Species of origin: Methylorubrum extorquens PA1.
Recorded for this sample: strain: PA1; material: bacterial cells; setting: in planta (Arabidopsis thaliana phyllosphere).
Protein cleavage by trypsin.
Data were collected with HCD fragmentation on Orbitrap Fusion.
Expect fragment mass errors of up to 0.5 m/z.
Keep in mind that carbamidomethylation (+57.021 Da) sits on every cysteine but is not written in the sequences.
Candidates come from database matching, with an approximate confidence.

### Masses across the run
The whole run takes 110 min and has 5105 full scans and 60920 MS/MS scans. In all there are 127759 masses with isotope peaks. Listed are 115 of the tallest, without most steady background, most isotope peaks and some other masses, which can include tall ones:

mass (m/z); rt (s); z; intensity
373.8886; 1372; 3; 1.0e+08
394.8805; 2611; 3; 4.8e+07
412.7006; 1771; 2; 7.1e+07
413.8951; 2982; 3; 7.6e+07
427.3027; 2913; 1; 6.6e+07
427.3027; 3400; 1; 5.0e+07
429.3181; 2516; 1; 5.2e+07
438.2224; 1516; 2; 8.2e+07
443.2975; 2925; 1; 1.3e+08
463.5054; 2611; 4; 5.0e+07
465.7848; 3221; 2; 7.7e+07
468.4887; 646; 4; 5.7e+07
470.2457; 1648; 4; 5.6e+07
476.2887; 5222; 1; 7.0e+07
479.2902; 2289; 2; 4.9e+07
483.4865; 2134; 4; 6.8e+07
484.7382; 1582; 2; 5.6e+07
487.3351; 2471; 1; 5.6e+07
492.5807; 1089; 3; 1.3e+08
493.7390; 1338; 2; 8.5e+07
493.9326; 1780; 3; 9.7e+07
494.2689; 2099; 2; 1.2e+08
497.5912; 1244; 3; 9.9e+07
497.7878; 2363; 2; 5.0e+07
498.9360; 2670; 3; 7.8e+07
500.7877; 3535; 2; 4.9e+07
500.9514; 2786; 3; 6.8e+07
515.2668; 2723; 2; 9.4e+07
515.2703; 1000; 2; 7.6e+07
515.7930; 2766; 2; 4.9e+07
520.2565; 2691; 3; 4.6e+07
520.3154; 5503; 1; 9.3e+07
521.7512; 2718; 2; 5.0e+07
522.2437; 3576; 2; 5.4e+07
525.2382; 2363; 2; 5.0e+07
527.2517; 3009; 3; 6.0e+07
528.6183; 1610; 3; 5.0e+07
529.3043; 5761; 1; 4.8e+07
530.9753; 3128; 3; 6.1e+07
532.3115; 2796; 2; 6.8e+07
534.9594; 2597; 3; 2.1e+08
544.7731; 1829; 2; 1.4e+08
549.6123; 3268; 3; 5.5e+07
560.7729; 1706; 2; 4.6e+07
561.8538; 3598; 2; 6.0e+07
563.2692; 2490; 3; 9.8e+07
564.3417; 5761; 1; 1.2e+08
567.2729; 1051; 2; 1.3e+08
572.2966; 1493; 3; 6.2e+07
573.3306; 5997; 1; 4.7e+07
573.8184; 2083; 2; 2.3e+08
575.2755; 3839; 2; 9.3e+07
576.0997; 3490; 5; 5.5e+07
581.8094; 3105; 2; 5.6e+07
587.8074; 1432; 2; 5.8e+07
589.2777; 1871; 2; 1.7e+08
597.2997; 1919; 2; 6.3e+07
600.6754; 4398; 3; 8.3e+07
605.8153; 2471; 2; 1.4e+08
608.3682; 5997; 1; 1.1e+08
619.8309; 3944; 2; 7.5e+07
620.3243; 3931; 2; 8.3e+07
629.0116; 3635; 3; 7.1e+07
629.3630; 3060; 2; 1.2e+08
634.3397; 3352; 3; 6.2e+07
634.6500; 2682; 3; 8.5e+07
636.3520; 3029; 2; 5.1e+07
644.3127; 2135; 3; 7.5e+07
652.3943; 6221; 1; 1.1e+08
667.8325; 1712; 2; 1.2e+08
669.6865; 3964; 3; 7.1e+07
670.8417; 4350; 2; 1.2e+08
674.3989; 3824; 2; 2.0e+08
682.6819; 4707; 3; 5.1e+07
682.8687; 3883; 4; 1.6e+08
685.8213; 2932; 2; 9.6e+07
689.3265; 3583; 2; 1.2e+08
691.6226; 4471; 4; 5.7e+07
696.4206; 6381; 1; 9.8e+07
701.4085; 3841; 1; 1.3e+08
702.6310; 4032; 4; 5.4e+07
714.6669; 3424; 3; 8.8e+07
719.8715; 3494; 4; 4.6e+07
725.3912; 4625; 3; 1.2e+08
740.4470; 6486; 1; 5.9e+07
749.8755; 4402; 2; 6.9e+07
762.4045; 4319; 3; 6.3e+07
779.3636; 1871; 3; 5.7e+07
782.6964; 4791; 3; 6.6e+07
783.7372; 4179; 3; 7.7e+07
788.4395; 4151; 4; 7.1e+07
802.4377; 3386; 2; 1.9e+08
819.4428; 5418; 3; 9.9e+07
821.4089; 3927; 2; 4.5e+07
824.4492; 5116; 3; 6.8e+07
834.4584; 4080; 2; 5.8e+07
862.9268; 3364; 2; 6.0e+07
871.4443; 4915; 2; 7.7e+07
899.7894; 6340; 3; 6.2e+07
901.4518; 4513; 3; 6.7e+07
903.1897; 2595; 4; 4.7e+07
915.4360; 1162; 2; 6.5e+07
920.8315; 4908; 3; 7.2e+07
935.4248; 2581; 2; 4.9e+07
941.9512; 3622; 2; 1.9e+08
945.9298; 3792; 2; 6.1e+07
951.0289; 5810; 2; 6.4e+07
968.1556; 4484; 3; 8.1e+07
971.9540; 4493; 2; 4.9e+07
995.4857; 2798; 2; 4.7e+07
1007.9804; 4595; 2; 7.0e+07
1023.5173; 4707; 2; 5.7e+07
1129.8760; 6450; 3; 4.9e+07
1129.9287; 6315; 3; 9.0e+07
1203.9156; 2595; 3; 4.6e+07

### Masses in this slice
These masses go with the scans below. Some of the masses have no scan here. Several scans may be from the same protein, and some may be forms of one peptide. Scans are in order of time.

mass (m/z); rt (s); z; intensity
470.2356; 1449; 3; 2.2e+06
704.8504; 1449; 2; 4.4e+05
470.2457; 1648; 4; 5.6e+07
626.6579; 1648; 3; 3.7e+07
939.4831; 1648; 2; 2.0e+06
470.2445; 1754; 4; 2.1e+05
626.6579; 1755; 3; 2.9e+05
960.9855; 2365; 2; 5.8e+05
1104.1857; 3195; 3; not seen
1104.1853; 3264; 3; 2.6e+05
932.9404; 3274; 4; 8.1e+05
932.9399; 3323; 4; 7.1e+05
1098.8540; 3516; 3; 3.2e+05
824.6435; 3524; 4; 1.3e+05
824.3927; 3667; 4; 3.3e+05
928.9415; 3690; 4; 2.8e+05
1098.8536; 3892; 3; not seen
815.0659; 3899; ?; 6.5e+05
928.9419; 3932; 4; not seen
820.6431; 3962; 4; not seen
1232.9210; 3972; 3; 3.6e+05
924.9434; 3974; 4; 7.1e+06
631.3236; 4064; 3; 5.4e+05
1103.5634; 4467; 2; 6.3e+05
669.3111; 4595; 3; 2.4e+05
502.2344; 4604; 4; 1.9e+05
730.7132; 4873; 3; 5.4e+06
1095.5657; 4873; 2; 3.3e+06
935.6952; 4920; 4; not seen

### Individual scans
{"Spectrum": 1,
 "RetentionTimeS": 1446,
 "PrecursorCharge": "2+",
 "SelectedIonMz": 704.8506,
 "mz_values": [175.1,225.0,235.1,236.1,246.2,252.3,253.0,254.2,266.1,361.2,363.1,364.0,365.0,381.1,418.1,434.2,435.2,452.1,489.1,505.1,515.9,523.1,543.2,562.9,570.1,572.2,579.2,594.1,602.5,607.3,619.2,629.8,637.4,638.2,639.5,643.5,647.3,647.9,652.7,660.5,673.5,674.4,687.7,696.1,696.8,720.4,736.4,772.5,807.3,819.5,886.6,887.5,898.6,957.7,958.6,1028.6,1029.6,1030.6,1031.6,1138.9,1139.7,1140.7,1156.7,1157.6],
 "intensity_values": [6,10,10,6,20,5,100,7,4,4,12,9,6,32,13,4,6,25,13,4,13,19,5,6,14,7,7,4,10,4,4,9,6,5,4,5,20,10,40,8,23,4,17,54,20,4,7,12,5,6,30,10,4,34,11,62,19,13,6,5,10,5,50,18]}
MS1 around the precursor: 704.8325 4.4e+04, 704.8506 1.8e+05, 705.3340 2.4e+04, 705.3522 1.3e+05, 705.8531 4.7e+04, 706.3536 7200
ID: DHQAANVALAGGER (prob. 0.99)
Marked peaks:
b2	253.0
y11	1028.6
parent-H2O(2+)	696.1
y12	1156.7
y10	957.7
b3	381.1
y9	886.6
b4	452.1
y7	673.5
y13(2+)	647.3
b5	523.1
y11 iso1	1029.6
y12 iso1	1157.6
y4	418.1
y5	489.1
y8	772.5
b3-H2O	363.1
y10 iso1	958.6
y6	602.5
y12-NH3	1139.7
y9 iso1	887.5
b2-H2O	235.1
a2	225.0
b7	736.4
b6	637.4
y1	175.1
b4-NH3	435.2
b8	807.3
y12-NH3 iso1	1140.7
b5-H2O	505.1
b6-H2O	619.2
y7 iso1	674.4
b4-H2O	434.2
y3	361.2

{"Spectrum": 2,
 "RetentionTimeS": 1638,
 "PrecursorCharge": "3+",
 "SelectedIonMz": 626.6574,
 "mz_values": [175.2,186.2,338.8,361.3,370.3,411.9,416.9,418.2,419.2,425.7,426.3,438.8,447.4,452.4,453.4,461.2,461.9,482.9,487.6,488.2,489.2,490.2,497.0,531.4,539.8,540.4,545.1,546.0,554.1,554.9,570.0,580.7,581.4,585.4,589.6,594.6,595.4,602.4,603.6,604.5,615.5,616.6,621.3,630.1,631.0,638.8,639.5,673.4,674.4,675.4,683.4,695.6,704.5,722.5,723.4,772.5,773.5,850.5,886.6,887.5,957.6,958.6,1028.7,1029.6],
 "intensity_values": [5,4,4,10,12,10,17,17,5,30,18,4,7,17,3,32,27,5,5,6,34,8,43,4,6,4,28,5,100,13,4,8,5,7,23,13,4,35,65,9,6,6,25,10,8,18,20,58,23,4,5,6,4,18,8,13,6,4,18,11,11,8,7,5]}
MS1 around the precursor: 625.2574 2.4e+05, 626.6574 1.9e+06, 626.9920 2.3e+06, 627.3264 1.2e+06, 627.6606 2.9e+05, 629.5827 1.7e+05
Relative to scan 1, the neutral mass is about 469.26 Da heavier. Recurring here: scan 1's y4, y5, y6, y7, y8, y9, y10 and y11. Moved by the same mass: scan 1's b2 to 722.5 (b6 here), b3 to 850.5 (b7 here).
ID: EALRDHQAANVALAGGER (prob. 0.99)
Marked peaks:
b10(2+)	554.1
b11(2+)	603.6
y7	673.4
b9(2+)	497.0
y6	602.4
y5	489.2
b8(2+)	461.2
b7(2+)	425.7
y7 iso1	674.4
y9	886.6
b6	722.5
y4	418.2
b4-H2O or b8-H2O(2+)	452.4
y8	772.5
b11-H2O(2+)	594.6
y9 iso1	887.5
y10	957.6
y3	361.3
b12-H2O(2+)	630.1
y5 iso1	490.2
b6 iso1	723.4
y10 iso1	958.6
y11	1028.7
y8 iso1	773.5
b13(2+)	695.6
y1	175.2
y11 iso1	1029.6
y4 iso1	419.2
b7	850.5
b6-H2O	704.5

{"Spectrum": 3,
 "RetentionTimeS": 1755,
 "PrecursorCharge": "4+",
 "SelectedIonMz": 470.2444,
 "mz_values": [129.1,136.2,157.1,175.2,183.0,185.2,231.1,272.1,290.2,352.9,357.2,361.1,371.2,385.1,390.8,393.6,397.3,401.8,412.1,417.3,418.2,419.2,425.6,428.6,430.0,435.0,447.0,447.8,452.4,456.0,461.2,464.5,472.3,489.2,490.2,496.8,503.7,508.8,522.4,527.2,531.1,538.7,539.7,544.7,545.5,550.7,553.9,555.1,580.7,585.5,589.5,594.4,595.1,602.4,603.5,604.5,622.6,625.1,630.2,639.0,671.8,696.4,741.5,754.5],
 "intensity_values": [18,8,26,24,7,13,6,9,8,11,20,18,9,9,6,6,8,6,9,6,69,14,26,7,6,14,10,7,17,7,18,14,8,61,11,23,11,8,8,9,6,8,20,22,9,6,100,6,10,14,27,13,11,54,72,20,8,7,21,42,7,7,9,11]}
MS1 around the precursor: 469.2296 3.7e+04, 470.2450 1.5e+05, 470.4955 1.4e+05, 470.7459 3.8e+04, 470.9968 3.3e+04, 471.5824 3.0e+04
Same neutral mass as scan 2, at another charge, but 2 min later. Shared peaks include scan 2's b9(2+), b10(2+), b11(2+), y1, y3, y4, y5 and y6.
ID: EALRDHQAANVALAGGER (prob. 0.99)
Marked peaks:
b10(2+)	553.9
b11(2+)	603.5
y4	418.2
y5	489.2
y6	602.4
b12(2+)	639.0
y1	175.2
b9(2+)	496.8
y3	361.1
b4-H2O or b8-H2O(2+)	452.4
y4 iso1	419.2
y5 iso1	490.2
y8-H2O	754.5
y5-NH3	472.3

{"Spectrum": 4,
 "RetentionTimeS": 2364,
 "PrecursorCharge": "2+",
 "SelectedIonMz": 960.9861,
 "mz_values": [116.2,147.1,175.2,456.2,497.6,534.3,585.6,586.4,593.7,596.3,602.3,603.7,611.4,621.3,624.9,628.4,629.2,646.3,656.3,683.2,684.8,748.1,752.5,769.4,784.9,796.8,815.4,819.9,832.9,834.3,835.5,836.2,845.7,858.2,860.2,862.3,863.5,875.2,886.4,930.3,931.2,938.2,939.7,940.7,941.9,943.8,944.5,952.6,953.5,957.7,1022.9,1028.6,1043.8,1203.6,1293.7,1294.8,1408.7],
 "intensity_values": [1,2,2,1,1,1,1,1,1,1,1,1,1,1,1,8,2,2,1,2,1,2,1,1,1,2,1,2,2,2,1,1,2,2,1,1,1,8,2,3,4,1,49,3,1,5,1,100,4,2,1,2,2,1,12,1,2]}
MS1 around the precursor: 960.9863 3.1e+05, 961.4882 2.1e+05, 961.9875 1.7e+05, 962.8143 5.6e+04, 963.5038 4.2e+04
Relative to scan 2, the neutral mass is about 43.01 Da heavier. Recurring here: that scan's y1, y9 and y11.
ID: (carb)-EALRDHQAANVALAGGER (prob. 0.85)
Marked peaks:
y13	1293.7
y17(2+)	875.2
b5	628.4
y14	1408.7
y9	886.4
y11	1028.6
y1	175.2
b5 iso1	629.2
y13 iso1	1294.8

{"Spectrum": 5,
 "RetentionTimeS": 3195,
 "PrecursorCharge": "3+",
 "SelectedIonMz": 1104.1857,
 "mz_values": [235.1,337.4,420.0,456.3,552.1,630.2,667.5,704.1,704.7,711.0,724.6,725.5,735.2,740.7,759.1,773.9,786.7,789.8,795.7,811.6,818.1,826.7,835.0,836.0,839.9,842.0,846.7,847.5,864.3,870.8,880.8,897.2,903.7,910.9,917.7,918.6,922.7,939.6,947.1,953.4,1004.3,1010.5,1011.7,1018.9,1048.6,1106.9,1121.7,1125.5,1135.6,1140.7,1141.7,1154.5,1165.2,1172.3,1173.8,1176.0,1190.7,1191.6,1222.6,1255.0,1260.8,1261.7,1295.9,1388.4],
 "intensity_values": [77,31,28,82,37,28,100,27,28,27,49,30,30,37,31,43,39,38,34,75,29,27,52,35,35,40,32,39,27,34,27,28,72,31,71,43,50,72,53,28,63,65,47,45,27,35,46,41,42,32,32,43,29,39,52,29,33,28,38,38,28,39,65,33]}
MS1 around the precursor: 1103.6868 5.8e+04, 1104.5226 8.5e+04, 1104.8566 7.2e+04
ID: VYGQQQVM(ox)AHQMSISM(ox)AQSYAQSGPNPALR (prob. 0.35); else VYGQQQVMAHQM(ox)SISM(ox)AQSYAQSGPNPALR (prob. 0.30); else VYGQQQVM(ox)AHQM(ox)SISMAQSYAQSGPNPALR (prob. 0.25)
These differ only in where the modification sits.
Marked peaks (best match):
y6	667.5
y4	456.3
a2	235.1
y8	811.6
y9	939.6
y10	1010.5
y11	1173.8
y7	724.6
y10 iso1	1011.7
y16(2+)	847.5
y23(2+)	1255.0
y7 iso1	725.5
b17-H2O(2+) or b17-NH3(2+)	953.4
y12	1260.8

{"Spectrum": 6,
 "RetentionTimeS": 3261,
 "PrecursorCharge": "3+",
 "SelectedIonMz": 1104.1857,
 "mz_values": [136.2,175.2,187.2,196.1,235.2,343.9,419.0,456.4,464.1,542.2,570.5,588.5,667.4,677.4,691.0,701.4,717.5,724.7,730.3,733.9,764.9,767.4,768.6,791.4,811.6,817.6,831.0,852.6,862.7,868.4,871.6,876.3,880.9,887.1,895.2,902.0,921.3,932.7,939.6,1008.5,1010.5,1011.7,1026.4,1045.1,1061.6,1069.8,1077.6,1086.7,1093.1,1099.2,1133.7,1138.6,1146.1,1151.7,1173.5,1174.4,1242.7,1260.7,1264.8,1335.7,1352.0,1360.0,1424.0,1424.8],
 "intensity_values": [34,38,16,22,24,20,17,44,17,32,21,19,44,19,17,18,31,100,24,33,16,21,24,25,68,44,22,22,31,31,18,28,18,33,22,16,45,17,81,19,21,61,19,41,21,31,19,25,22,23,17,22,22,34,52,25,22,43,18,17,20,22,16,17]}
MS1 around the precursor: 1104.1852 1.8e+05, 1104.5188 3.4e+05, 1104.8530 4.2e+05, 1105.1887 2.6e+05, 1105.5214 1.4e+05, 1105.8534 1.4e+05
ID: VYGQQQVM(ox)AHQM(ox)SISMAQSYAQSGPNPALR (prob. 0.60); else VYGQQQVM(ox)AHQMSISM(ox)AQSYAQSGPNPALR (prob. 0.15); else VYGQQQVMAHQM(ox)SISM(ox)AQSYAQSGPNPALR (prob. 0.10)
These differ only in where the modification sits.
Marked peaks (best match):
y7	724.7
y9 or y18(2+)	939.6
y8	811.6
y11	1173.5
b14(2+)	817.6
y6	667.4
y4	456.4
y12	1260.7
y1	175.2
Imm-Y	136.2
b12(2+)	717.5
b19(2+)	1069.8
y11 iso1	1174.4
a2	235.2
y12-H2O	1242.7
y5	570.5
y10	1010.5
b18(2+)	1026.4

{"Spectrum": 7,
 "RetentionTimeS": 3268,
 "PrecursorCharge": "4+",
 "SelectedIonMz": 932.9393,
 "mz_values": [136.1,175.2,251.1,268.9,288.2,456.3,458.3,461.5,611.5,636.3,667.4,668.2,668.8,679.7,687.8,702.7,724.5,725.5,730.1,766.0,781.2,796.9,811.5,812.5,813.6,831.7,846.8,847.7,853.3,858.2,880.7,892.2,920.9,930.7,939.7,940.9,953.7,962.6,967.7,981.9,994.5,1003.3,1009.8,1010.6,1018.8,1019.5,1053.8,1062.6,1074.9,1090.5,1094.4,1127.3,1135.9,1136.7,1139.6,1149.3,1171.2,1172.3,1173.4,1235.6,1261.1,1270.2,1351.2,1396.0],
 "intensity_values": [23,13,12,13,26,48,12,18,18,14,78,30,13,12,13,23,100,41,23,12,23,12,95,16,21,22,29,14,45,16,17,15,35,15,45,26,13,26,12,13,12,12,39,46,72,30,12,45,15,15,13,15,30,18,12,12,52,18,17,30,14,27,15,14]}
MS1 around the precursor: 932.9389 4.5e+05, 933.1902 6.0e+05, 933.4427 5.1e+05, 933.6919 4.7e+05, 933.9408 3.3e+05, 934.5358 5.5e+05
ID: FDRVYGQQQVM(ox)AHQMSISM(ox)AQSYAQSGPNPALR (prob. 0.55); else FDRVYGQQQVMAHQM(ox)SISM(ox)AQSYAQSGPNPALR (prob. 0.25); else FDRVYGQQQVM(ox)AHQM(ox)SISMAQSYAQSGPNPALR (prob. 0.15)
These differ only in where the modification sits.
Marked peaks (best match):
y7	724.5
y8	811.5
y6	667.4
b17(2+)	1018.8
b20(2+)	1171.2
y4	456.3
y10	1010.6
y9	939.7
y7 iso1	725.5
b19(2+)	1135.9
y2	288.2
Imm-Y	136.1
b20(3+)	781.2
b10(2+)	611.5
y8 iso1	812.5
b23-H2O(2+)	1351.2
b24(2+)	1396.0
y1	175.2
b17(3+)	679.7
b8	994.5

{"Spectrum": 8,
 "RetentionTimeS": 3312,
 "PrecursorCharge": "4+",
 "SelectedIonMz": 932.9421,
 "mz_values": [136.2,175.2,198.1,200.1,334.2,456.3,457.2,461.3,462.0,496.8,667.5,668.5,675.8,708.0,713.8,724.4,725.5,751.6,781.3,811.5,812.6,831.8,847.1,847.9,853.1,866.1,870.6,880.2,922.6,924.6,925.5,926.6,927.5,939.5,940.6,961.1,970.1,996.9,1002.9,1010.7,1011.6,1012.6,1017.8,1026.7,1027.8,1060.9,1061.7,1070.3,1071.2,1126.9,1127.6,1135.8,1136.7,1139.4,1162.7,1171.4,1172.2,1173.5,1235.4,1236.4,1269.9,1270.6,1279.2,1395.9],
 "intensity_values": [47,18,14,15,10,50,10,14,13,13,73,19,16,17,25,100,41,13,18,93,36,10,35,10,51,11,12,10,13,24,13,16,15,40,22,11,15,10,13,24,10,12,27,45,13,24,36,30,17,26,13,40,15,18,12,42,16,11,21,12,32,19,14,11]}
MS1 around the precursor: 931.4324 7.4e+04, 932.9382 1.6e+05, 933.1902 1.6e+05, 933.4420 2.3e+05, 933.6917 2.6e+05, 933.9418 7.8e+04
ID: FDRVYGQQQVM(ox)AHQM(ox)SISMAQSYAQSGPNPALR (prob. 0.95)
Marked peaks:
y7	724.4
y8	811.5
y6	667.5
b14(2+) or b22(3+)	853.1
y4	456.3
Imm-Y	136.2
b17(2+)	1026.7
b20(2+)	1171.4
y7 iso1	725.5
b19(2+)	1135.8
y9	939.5
y8 iso1	812.6
b22-H2O(2+)	1269.9
b18(2+)	1070.3
b18(3+)	713.8
y10	1010.7
y9 iso1	940.6
b21(2+)	1235.4
y6 iso1	668.5
y1	175.2
b20(3+)	781.3
b15(2+)	926.6
b16(2+)	970.1
y9-NH3	922.6
b24(2+)	1395.9
b16-H2O(2+)	961.1
y10 iso1	1011.6
y4 iso1	457.2
y6(2+)	334.2

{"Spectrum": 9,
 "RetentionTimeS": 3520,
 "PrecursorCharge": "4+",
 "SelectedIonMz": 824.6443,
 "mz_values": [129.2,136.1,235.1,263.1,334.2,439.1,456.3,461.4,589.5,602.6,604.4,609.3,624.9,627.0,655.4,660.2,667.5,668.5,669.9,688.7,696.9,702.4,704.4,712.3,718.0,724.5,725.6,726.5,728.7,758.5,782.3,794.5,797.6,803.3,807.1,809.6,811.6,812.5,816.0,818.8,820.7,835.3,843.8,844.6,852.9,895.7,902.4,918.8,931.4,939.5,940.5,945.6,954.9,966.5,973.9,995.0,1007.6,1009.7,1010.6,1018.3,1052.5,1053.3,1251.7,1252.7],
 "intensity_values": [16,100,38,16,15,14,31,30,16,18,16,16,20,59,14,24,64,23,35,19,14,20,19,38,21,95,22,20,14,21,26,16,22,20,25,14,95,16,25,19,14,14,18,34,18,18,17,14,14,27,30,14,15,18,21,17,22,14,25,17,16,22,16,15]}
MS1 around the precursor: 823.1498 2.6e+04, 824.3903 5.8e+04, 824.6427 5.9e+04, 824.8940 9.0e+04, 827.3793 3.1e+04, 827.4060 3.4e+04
ID: VYGQQQVMAHQM(ox)SISMAQSYAQSGPNPALR isolated at M+1 (prob. 0.45); else VYGQQQVM(ox)AHQMSISMAQSYAQSGPNPALR isolated at M+1 (prob. 0.35); else VYGQQQVMAHQMSISM(ox)AQSYAQSGPNPALR isolated at M+1 (prob. 0.10)
These differ only in where the modification sits.
Marked peaks (best match):
Imm-Y	136.1
y7	724.5
y8	811.6
y6	667.5
a2	235.1
y4	456.3
y9	939.5
y10	1010.6
y6 iso1	668.5
y7 iso1	725.6
b6	704.4
b15(2+)	852.9
b18(2+)	1018.3
b2	263.1
y8 iso1	812.5
b16(2+)	918.8
b14(2+)	809.6

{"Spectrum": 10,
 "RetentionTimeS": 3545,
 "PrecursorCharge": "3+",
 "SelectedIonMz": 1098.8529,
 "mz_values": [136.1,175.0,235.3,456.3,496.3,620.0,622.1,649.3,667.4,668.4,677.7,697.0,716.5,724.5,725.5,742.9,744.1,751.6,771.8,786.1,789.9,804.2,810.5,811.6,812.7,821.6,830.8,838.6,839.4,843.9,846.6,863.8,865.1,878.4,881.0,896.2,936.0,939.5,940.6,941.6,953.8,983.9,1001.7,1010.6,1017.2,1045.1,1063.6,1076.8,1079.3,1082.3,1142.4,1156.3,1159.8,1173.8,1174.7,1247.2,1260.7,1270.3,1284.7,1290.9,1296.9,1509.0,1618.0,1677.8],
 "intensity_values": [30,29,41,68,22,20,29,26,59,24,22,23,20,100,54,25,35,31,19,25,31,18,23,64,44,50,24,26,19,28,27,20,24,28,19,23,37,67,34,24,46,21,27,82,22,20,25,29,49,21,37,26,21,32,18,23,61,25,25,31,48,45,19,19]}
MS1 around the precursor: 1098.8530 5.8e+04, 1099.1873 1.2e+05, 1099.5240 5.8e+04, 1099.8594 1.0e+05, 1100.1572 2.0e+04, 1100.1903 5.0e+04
Compared with scan 8, the neutral mass is about 434.20 Da lighter. The peaks in common include that scan's y1, y4, y6, y7, y8, y9 and y10. Moved by the same mass, divided by the ion's charge: scan 8's b20(2+) to 953.8 (b17(2+) here).
ID: VYGQQQVMAHQM(ox)SISMAQSYAQSGPNPALR (prob. 0.60); else VYGQQQVM(ox)AHQMSISMAQSYAQSGPNPALR (prob. 0.20); else VYGQQQVMAHQMSISM(ox)AQSYAQSGPNPALR (prob. 0.10)
These differ only in where the modification sits.
Marked peaks (best match):
y7	724.5
y10	1010.6
y4	456.3
y9	939.5
y8	811.6
y12	1260.7
y6	667.4
y7 iso1	725.5
b17(2+)	953.8
a2	235.3
b10	1142.4
y9 iso1	940.6
y11	1173.8
Imm-Y	136.1
y1	175.0
b15-H2O(2+)	843.9
y6-H2O	649.3
y6 iso1	668.4
y17(2+)	896.2
y16	1677.8
y11 iso1	1174.7

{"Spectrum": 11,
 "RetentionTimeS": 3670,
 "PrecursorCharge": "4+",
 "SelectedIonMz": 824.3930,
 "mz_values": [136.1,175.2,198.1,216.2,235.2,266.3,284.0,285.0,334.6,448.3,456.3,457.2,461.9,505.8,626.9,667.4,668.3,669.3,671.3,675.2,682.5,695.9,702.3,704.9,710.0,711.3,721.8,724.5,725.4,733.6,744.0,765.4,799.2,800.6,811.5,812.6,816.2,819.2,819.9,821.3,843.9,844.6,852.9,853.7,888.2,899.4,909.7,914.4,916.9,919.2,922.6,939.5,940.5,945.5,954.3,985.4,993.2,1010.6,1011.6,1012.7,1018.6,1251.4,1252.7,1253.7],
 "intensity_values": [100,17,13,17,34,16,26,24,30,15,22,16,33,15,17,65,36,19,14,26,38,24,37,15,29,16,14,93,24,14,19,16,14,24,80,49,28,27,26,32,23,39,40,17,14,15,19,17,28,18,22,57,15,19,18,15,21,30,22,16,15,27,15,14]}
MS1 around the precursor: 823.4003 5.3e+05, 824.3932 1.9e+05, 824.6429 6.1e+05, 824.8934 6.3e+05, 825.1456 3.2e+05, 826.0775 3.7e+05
ID: VYGQQQVM(ox)AHQMSISMAQSYAQSGPNPALR (prob. 0.40); else VYGQQQVMAHQM(ox)SISMAQSYAQSGPNPALR (prob. 0.35); else VYGQQQVMAHQMSISM(ox)AQSYAQSGPNPALR (prob. 0.15)
These differ only in where the modification sits.
Marked peaks (best match):
Imm-Y	136.1
y7	724.5
y8	811.5
y6	667.4
y9 or y18(2+)	939.5
y8 iso1	812.6
b15(2+)	852.9
y6 iso1	668.3
a2	235.2
y10	1010.6
parent-H2O(4+)	819.9
y7 iso1	725.4
b15-H2O(2+)	843.9
y4	456.3
y10 iso1	1011.6
b16-H2O(2+)	909.7
b17(2+)	954.3
y1	175.2
y10(2+)	505.8
b4	448.3

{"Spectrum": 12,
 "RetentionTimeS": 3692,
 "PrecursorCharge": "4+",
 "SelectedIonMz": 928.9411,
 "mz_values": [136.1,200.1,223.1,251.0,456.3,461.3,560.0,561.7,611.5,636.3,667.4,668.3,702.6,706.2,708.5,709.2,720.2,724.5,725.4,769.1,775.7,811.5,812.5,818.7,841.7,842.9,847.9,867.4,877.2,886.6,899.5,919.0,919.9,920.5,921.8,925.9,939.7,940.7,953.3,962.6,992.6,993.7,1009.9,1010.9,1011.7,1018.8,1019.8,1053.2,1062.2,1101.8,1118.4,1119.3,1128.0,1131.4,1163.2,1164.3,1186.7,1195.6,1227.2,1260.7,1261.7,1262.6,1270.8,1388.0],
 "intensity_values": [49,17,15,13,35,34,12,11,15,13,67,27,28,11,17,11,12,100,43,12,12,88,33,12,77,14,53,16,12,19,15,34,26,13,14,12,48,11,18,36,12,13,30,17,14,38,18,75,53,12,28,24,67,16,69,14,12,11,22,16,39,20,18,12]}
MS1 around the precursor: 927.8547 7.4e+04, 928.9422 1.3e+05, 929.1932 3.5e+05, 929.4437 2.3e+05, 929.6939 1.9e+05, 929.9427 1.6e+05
Against scan 8, this peptide measures about 16.00 Da lighter. Recurring here: scan 8's y4, y6, y7 and y8. Moved by the same mass, divided by the ion's charge: that scan's b17(2+) to 1018.8, b18(2+) to 1062.2, b18(3+) to 708.5, b19(2+) to 1128.0, b20(2+) to 1163.2.
ID: FDRVYGQQQVM(ox)AHQMSISMAQSYAQSGPNPALR (prob. 0.55); else FDRVYGQQQVMAHQM(ox)SISMAQSYAQSGPNPALR (prob. 0.40)
These differ only in where the modification sits.
Marked peaks (best match):
y7	724.5
y8	811.5
b18-H2O(2+)	1053.2
b20(2+)	1163.2
b19(2+)	1128.0
y6	667.4
b18(2+)	1062.2
Imm-Y	136.1
y9 or y18(2+)	939.7
y7 iso1	725.4
b22-H2O(2+)	1261.7
b17(2+)	1018.8
y4	456.3
y8 iso1	812.5
y6 iso1	668.3
b21(2+)	1227.2
b22(2+)	1270.8
b18(3+)	708.5
y12	1260.7
b10(2+)	611.5
b24(2+)	1388.0
b21(3+)	818.7
y10-H2O or y27(3+)	992.6

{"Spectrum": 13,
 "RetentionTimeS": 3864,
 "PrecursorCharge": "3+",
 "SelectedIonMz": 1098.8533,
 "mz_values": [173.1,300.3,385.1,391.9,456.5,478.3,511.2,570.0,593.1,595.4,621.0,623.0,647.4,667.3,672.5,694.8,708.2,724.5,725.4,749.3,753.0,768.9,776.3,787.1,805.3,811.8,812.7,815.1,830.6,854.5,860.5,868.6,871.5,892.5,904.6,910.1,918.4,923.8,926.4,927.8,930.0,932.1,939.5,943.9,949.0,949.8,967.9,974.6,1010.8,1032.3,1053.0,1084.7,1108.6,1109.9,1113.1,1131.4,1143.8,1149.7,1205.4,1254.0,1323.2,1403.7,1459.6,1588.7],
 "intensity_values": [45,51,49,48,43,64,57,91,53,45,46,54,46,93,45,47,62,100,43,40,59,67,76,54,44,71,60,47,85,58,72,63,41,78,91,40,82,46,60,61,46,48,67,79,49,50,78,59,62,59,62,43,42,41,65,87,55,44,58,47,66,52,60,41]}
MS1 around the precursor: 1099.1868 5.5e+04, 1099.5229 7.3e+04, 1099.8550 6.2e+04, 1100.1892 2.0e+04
ID: VYGQQQVM(ox)AHQMSISMAQSYAQSGPNPALR (prob. 0.50); else VYGQQQVMAHQM(ox)SISMAQSYAQSGPNPALR (prob. 0.25); else VYGQQQVMAHQMSISM(ox)AQSYAQSGPNPALR (prob. 0.10)
These differ only in where the modification sits.
Marked peaks (best match):
y7	724.5
y6	667.3
b16(2+)	918.4
y8	811.8
y9	939.5
y10	1010.8
y7 iso1	725.4
y4	456.5

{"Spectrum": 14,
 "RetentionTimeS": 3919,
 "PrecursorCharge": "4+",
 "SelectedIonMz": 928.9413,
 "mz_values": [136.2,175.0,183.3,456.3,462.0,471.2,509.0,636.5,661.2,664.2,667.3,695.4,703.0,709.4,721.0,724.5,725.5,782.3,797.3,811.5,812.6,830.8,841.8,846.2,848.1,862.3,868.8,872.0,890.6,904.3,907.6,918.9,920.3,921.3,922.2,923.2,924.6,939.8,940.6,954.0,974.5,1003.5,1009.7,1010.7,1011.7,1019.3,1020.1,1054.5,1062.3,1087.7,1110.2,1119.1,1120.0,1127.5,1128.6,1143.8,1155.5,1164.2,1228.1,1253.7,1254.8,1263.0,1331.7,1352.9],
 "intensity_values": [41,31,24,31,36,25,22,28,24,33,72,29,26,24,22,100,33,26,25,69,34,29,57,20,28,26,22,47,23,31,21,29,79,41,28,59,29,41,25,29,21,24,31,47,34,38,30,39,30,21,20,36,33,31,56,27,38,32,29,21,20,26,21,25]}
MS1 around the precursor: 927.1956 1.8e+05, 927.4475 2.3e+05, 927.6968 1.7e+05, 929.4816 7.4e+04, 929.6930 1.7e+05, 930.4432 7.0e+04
ID: FDRVYGQQQVMAHQMSISM(ox)AQSYAQSGPNPALR (prob. 0.45); else FDRVYGQQQVMAHQM(ox)SISMAQSYAQSGPNPALR (prob. 0.25); else FDRVYGQQQVM(ox)AHQMSISMAQSYAQSGPNPALR (prob. 0.20)
These differ only in where the modification sits.
Marked peaks (best match):
y7	724.5
y6	667.3
y8	811.5
y10 or b17(2+)	1010.7
Imm-Y	136.2
y9	939.8
y8 iso1	812.6
y7 iso1	725.5
b19(2+)	1127.5
y1	175.0
y4	456.3
y17(2+)	904.3
parent-H2O(4+)	924.6
b16(2+)	954.0
b16(3+)	636.5
b11	1352.9

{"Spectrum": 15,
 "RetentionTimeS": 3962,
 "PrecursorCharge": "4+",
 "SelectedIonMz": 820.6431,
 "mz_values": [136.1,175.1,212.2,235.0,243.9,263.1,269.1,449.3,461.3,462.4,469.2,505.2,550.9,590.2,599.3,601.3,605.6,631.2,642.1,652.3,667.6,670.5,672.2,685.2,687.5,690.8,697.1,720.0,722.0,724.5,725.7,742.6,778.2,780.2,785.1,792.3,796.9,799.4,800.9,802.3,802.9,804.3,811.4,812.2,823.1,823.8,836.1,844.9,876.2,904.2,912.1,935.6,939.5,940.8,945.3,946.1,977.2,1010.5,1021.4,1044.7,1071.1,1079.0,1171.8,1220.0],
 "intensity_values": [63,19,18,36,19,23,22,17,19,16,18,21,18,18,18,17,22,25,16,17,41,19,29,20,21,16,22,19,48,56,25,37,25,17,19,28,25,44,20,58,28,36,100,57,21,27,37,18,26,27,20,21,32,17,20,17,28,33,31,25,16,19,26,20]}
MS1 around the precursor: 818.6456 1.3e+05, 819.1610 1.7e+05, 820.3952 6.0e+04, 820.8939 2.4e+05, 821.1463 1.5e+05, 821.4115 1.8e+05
ID: VYGQQQVMAHQMSISMAQSYAQSGPNPALR isolated at M+1 (prob. 0.85)
Marked peaks:
y8	811.4
Imm-Y	136.1
y8 iso1	812.2
y7	724.5
b15-H2O(2+)	836.1
a2	235.0
y10	1010.5
y9	939.5
b19-H2O(2+)	1044.7
y7 iso1	725.7
b2	263.1
y1	175.1
b15(2+)	844.9

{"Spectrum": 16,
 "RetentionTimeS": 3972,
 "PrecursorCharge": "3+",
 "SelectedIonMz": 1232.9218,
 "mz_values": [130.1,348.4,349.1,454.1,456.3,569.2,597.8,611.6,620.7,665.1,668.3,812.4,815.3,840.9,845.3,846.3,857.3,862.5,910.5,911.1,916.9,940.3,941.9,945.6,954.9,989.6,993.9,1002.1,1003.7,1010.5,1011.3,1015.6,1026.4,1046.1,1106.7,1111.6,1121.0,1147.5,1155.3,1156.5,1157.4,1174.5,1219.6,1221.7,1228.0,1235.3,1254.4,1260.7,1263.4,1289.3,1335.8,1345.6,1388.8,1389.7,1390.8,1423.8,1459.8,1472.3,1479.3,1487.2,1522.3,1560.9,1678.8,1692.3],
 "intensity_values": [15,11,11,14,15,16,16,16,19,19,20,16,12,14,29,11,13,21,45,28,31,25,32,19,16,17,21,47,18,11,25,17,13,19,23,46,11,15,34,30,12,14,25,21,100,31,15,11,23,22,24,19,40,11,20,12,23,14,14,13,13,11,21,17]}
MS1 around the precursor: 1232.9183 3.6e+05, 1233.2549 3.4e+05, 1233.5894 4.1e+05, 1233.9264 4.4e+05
Against scan 8, the neutral mass is about 32.00 Da lighter. The peaks in common include scan 8's y4. Shifted by that mass, divided by the ion's charge: scan 8's b15(2+) to 910.5, b20(2+) to 1155.3.
ID: FDRVYGQQQVMAHQMSISMAQSYAQSGPNPALR (prob. 0.90)
Marked peaks:
b15(2+)	910.5
y13	1388.8
b20(2+)	1155.3
b14(2+)	845.3
y14	1459.8
b10	1221.7
b10(2+)	611.6
y4	456.3
b26(2+)	1487.2
b12	1423.8
b13	1560.9
y13 iso1	1389.7
y12	1260.7
y10 or b17(2+)	1010.5

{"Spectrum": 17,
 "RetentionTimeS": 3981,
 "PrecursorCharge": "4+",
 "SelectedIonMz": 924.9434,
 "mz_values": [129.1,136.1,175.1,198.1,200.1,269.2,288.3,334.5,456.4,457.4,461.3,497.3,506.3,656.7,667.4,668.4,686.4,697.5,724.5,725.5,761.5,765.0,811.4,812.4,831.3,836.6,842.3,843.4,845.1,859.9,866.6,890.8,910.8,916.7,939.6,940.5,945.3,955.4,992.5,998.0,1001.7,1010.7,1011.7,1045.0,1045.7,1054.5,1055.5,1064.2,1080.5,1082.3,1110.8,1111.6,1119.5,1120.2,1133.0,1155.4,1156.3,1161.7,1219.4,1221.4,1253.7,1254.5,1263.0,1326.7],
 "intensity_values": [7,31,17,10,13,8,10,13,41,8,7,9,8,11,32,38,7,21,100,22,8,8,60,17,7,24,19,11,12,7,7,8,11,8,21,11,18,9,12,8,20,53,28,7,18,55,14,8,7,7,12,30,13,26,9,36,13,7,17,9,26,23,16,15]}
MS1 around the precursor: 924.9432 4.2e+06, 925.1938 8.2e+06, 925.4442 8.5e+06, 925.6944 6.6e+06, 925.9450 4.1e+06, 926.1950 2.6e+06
The same neutral mass as scan 16, in a different charge state and at about the same time. Shared peaks include scan 16's b14(2+), b20(2+) and y4.
ID: FDRVYGQQQVMAHQMSISMAQSYAQSGPNPALR (prob. 0.99)
Marked peaks:
y7	724.5
y8	811.4
b18(2+)	1054.5
y10 or b17(2+)	1010.7
y4	456.4
b20(2+)	1155.4
y6	667.4
Imm-Y	136.1
b22-H2O(2+)	1253.7
y7 iso1	725.5
y9 or y18(2+)	939.6
b17-H2O(2+)	1001.7
b22(3+)	842.3
b21(2+)	1219.4
y1	175.1
y8 iso1	812.4
b22(2+)	1263.0
y6(2+)	334.5
b19(2+)	1119.5
b14(2+)	845.1
b19-H2O(2+)	1110.8
y2	288.3
y4 iso1	457.4
b7	866.6
b18-H2O(2+)	1045.0

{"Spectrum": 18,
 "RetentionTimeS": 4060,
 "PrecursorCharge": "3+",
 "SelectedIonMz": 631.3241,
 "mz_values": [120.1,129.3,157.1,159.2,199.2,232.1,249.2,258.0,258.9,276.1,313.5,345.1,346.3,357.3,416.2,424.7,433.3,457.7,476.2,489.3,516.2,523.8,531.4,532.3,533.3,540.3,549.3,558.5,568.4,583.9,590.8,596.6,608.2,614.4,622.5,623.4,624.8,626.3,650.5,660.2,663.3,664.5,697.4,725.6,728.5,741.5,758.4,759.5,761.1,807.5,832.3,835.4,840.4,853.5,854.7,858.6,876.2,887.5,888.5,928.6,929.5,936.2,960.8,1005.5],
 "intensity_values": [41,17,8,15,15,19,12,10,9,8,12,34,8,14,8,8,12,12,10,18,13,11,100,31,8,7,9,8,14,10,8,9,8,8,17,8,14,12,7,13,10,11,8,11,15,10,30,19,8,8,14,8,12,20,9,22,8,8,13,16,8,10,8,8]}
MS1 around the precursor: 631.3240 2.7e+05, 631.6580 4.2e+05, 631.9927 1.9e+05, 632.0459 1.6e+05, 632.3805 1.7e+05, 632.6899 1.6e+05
ID: VVKESAEDFEQVWLGR (prob. 0.99)
Marked peaks:
y4	531.4
Imm-F	120.1
y3	345.1
y4 iso1	532.3
y6	758.4
b8	858.6
y2	232.1
y6 iso1	759.5
Imm-W	159.2
b2	199.2
y6-NH3	741.5
y7	887.5
y1-H2O	157.1
b9	1005.5
b6	614.4

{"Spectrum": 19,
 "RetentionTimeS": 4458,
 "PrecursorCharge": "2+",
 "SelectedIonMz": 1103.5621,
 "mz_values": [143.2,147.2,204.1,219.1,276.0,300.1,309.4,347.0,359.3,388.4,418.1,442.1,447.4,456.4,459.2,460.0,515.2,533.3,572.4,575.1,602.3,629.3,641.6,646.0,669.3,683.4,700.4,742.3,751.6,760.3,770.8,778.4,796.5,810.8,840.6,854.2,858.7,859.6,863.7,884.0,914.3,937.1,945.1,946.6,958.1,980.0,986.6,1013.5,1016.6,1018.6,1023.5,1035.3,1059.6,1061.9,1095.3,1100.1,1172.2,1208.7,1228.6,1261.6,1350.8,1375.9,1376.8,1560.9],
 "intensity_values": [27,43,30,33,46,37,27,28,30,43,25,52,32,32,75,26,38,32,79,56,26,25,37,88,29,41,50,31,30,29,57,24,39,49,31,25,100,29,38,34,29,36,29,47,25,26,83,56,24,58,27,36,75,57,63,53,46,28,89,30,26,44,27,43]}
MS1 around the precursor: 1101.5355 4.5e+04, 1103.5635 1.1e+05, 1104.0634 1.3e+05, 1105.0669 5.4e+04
ID: LDAM(ox)QANAFEIQSAQIALQK (prob. 0.99)
Marked peaks:
y8	858.7
y11	1228.6
y9	986.6
y5	572.4
y4	459.2
b5	575.1
y6	700.4
y12	1375.9
y14	1560.9
y3	388.4
y1	147.2
b3	300.1
b4	447.4
b7-H2O	742.3
y17-H2O(2+)	945.1
b7	760.3
y8 iso1	859.6
y12 iso1	1376.8
b6-NH3	629.3

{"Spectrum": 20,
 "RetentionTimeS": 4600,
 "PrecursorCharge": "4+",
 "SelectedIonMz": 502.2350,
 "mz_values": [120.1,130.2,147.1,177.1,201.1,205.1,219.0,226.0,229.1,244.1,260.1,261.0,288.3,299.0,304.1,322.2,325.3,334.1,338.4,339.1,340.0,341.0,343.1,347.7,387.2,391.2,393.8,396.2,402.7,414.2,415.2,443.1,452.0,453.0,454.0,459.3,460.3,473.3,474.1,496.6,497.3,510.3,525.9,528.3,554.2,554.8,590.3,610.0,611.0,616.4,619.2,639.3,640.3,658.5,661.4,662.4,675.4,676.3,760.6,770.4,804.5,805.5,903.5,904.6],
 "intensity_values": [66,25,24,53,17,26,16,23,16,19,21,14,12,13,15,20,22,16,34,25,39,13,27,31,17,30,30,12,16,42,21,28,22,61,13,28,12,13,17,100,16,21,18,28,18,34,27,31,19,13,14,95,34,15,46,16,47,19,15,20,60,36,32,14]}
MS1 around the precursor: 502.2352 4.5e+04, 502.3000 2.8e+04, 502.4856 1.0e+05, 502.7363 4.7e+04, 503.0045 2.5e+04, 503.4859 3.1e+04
ID: DSHLGEMEGFVEFHMLK (prob. 0.99)
Marked peaks:
b6	639.3
Imm-F	120.1
y6	804.5
y5	675.4
b3	340.0
y6 iso1	805.5
b6 iso1	640.3
y5(2+)	338.4
y7	903.5
y3	391.2
y4	528.3
y1	147.1
y2	260.1
b5 or y4-H2O	510.3
b7	770.4
b3-H2O	322.2
y5 iso1	676.3
y8(2+)	525.9
y9(2+)	554.2
y10(2+)	619.2
y7 iso1	904.6

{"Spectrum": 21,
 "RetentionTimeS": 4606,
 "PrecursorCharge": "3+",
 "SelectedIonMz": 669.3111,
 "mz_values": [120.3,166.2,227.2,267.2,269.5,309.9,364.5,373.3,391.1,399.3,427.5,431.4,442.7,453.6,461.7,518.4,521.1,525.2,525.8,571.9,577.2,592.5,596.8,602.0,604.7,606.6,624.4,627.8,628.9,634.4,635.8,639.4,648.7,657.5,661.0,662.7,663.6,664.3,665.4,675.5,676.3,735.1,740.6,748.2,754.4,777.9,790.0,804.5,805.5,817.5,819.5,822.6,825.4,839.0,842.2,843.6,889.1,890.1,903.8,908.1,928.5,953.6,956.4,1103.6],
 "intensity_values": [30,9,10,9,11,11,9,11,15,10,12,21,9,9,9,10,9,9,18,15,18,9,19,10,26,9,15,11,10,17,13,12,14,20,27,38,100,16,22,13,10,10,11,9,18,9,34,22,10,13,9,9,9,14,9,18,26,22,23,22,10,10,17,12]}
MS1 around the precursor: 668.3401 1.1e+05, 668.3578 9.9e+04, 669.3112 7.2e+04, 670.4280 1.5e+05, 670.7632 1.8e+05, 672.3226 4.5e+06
Same neutral mass as scan 20, at another charge and at about the same time. The peaks in common include scan 20's b6, y3, y5, y6 and y8(2+).
ID: DSHLGEMEGFVEFHMLK (prob. 0.90)
Marked peaks:
parent-H2O(3+)	663.6
Imm-F	120.3
y6	804.5
y5-H2O or b12-H2O(2+)	657.5
y8(2+)	525.8
b9	956.4
y3	391.1
y5	675.5
b6	639.4
b10	1103.6
y3-H2O	373.3
b4(2+)	227.2
y6 iso1	805.5
b11(2+)	602.0

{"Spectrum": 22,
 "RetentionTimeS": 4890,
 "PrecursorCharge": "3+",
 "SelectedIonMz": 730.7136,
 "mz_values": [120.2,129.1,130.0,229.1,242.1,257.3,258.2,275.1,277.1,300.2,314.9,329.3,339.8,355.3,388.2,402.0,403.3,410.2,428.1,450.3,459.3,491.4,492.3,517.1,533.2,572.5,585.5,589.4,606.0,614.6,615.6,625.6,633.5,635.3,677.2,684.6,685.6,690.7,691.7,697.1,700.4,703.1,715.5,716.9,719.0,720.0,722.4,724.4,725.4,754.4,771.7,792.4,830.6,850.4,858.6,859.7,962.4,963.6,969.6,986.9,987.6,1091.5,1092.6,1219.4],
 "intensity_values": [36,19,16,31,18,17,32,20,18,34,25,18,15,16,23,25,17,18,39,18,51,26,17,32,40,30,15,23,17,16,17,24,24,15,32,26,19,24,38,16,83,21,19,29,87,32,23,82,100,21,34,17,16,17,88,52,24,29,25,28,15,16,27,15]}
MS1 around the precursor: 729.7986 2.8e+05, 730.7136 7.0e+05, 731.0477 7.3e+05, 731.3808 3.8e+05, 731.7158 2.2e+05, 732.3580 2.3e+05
Compared with scan 19, the neutral mass is about 15.99 Da lighter. Shared peaks include that scan's b3, y3, y4, y5, y6 and y8.
ID: LDAMQANAFEIQSAQIALQK (prob. 0.99)
Marked peaks:
y8	858.6
y6	700.4
y13(2+)	724.4
y8 iso1	859.7
y4	459.3
Imm-F	120.2
y7	771.7
b3	300.2
b2	229.1
y5	572.5
y9-NH3	969.6
b9	962.4
y3	388.2
y2	275.1
y1-H2O	129.1
a4	403.3
y2-H2O	257.3
b10	1091.5

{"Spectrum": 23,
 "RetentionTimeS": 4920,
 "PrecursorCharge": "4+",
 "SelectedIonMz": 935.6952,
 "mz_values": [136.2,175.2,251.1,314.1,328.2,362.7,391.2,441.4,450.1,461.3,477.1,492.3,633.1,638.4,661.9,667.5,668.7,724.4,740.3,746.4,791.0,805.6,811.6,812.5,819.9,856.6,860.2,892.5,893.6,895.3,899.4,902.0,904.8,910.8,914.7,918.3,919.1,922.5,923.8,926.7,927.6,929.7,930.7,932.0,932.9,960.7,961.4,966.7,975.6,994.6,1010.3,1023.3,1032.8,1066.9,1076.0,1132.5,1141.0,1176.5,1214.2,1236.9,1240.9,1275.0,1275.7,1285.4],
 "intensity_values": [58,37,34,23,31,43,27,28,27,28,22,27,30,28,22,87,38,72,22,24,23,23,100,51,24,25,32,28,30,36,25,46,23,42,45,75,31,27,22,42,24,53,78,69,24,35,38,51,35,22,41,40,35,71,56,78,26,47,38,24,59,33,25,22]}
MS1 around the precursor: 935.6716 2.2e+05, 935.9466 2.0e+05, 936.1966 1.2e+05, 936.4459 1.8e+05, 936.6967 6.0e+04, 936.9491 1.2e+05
ID: no reliable match

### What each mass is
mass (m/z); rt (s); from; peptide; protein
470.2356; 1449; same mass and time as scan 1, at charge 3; DHQAANVALAGGER; DUF305 domain-containing protein (A0A1S1P4X6)
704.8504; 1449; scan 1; DHQAANVALAGGER; DUF305 domain-containing protein (A0A1S1P4X6)
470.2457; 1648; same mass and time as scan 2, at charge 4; EALRDHQAANVALAGGER; DUF305 domain-containing protein (A0A1S1P4X6)
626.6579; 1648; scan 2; EALRDHQAANVALAGGER; DUF305 domain-containing protein (A0A1S1P4X6)
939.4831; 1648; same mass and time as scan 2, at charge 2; EALRDHQAANVALAGGER; DUF305 domain-containing protein (A0A1S1P4X6)
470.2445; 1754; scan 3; EALRDHQAANVALAGGER; DUF305 domain-containing protein (A0A1S1P4X6)
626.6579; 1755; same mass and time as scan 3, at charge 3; EALRDHQAANVALAGGER; DUF305 domain-containing protein (A0A1S1P4X6)
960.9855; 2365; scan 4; (carb)-EALRDHQAANVALAGGER; DUF305 domain-containing protein (A0A1S1P4X6)
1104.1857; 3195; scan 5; VYGQQQVM(ox)AHQMSISM(ox)AQSYAQSGPNPALR (site uncertain); DUF305 domain-containing protein (A0A1S1P4X6)
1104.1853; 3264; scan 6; VYGQQQVM(ox)AHQM(ox)SISMAQSYAQSGPNPALR (site uncertain); DUF305 domain-containing protein (A0A1S1P4X6)
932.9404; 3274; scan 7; FDRVYGQQQVM(ox)AHQMSISM(ox)AQSYAQSGPNPALR (site uncertain); DUF305 domain-containing protein (A0A1S1P4X6)
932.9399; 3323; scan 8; FDRVYGQQQVM(ox)AHQM(ox)SISMAQSYAQSGPNPALR; DUF305 domain-containing protein (A0A1S1P4X6)
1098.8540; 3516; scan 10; VYGQQQVMAHQM(ox)SISMAQSYAQSGPNPALR (site uncertain); DUF305 domain-containing protein (A0A1S1P4X6)
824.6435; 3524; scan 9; VYGQQQVMAHQM(ox)SISMAQSYAQSGPNPALR isolated at M+1 (site uncertain); DUF305 domain-containing protein (A0A1S1P4X6)
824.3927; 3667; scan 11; VYGQQQVM(ox)AHQMSISMAQSYAQSGPNPALR (site uncertain); DUF305 domain-containing protein (A0A1S1P4X6)
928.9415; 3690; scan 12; FDRVYGQQQVM(ox)AHQMSISMAQSYAQSGPNPALR (site uncertain); DUF305 domain-containing protein (A0A1S1P4X6)
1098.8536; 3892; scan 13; VYGQQQVM(ox)AHQMSISMAQSYAQSGPNPALR (site uncertain); DUF305 domain-containing protein (A0A1S1P4X6)
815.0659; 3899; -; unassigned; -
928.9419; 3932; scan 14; FDRVYGQQQVMAHQMSISM(ox)AQSYAQSGPNPALR (site uncertain); DUF305 domain-containing protein (A0A1S1P4X6)
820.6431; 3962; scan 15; VYGQQQVMAHQMSISMAQSYAQSGPNPALR isolated at M+1; DUF305 domain-containing protein (A0A1S1P4X6)
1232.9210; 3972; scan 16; FDRVYGQQQVMAHQMSISMAQSYAQSGPNPALR; DUF305 domain-containing protein (A0A1S1P4X6)
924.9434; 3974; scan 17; FDRVYGQQQVMAHQMSISMAQSYAQSGPNPALR; DUF305 domain-containing protein (A0A1S1P4X6)
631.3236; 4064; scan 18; VVKESAEDFEQVWLGR; Antibiotic biosynthesis monooxygenase (A0A1S1P6U2)
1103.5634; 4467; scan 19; LDAM(ox)QANAFEIQSAQIALQK; DUF305 domain-containing protein (A0A1S1P4X6)
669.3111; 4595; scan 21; DSHLGEMEGFVEFHMLK; Antibiotic biosynthesis monooxygenase (A0A1S1P6U2)
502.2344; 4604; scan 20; DSHLGEMEGFVEFHMLK; Antibiotic biosynthesis monooxygenase (A0A1S1P6U2)
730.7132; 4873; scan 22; LDAMQANAFEIQSAQIALQK; DUF305 domain-containing protein (A0A1S1P4X6)
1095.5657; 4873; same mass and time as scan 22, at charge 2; LDAMQANAFEIQSAQIALQK; DUF305 domain-containing protein (A0A1S1P4X6)
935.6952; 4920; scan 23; unassigned; -

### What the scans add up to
- Scans 1, 2, 3, 4, 5, 6, 7, 8, 9, 10, 11, 12, 13, 14, 15, 16, 17, 19 and 22: 5 peptides of DUF305 domain-containing protein (BK022_10350, A0A1S1P4X6, Methylorubrum extorquens). These scans cover residues 29-48, 60-77 and 180-212 of its 236 residues.
- Scans 18, 20 and 21: 2 peptides of Antibiotic biosynthesis monooxygenase (BK022_06190, A0A1S1P6U2, Methylorubrum extorquens). These scans cover residues 10-42 of its 111 residues.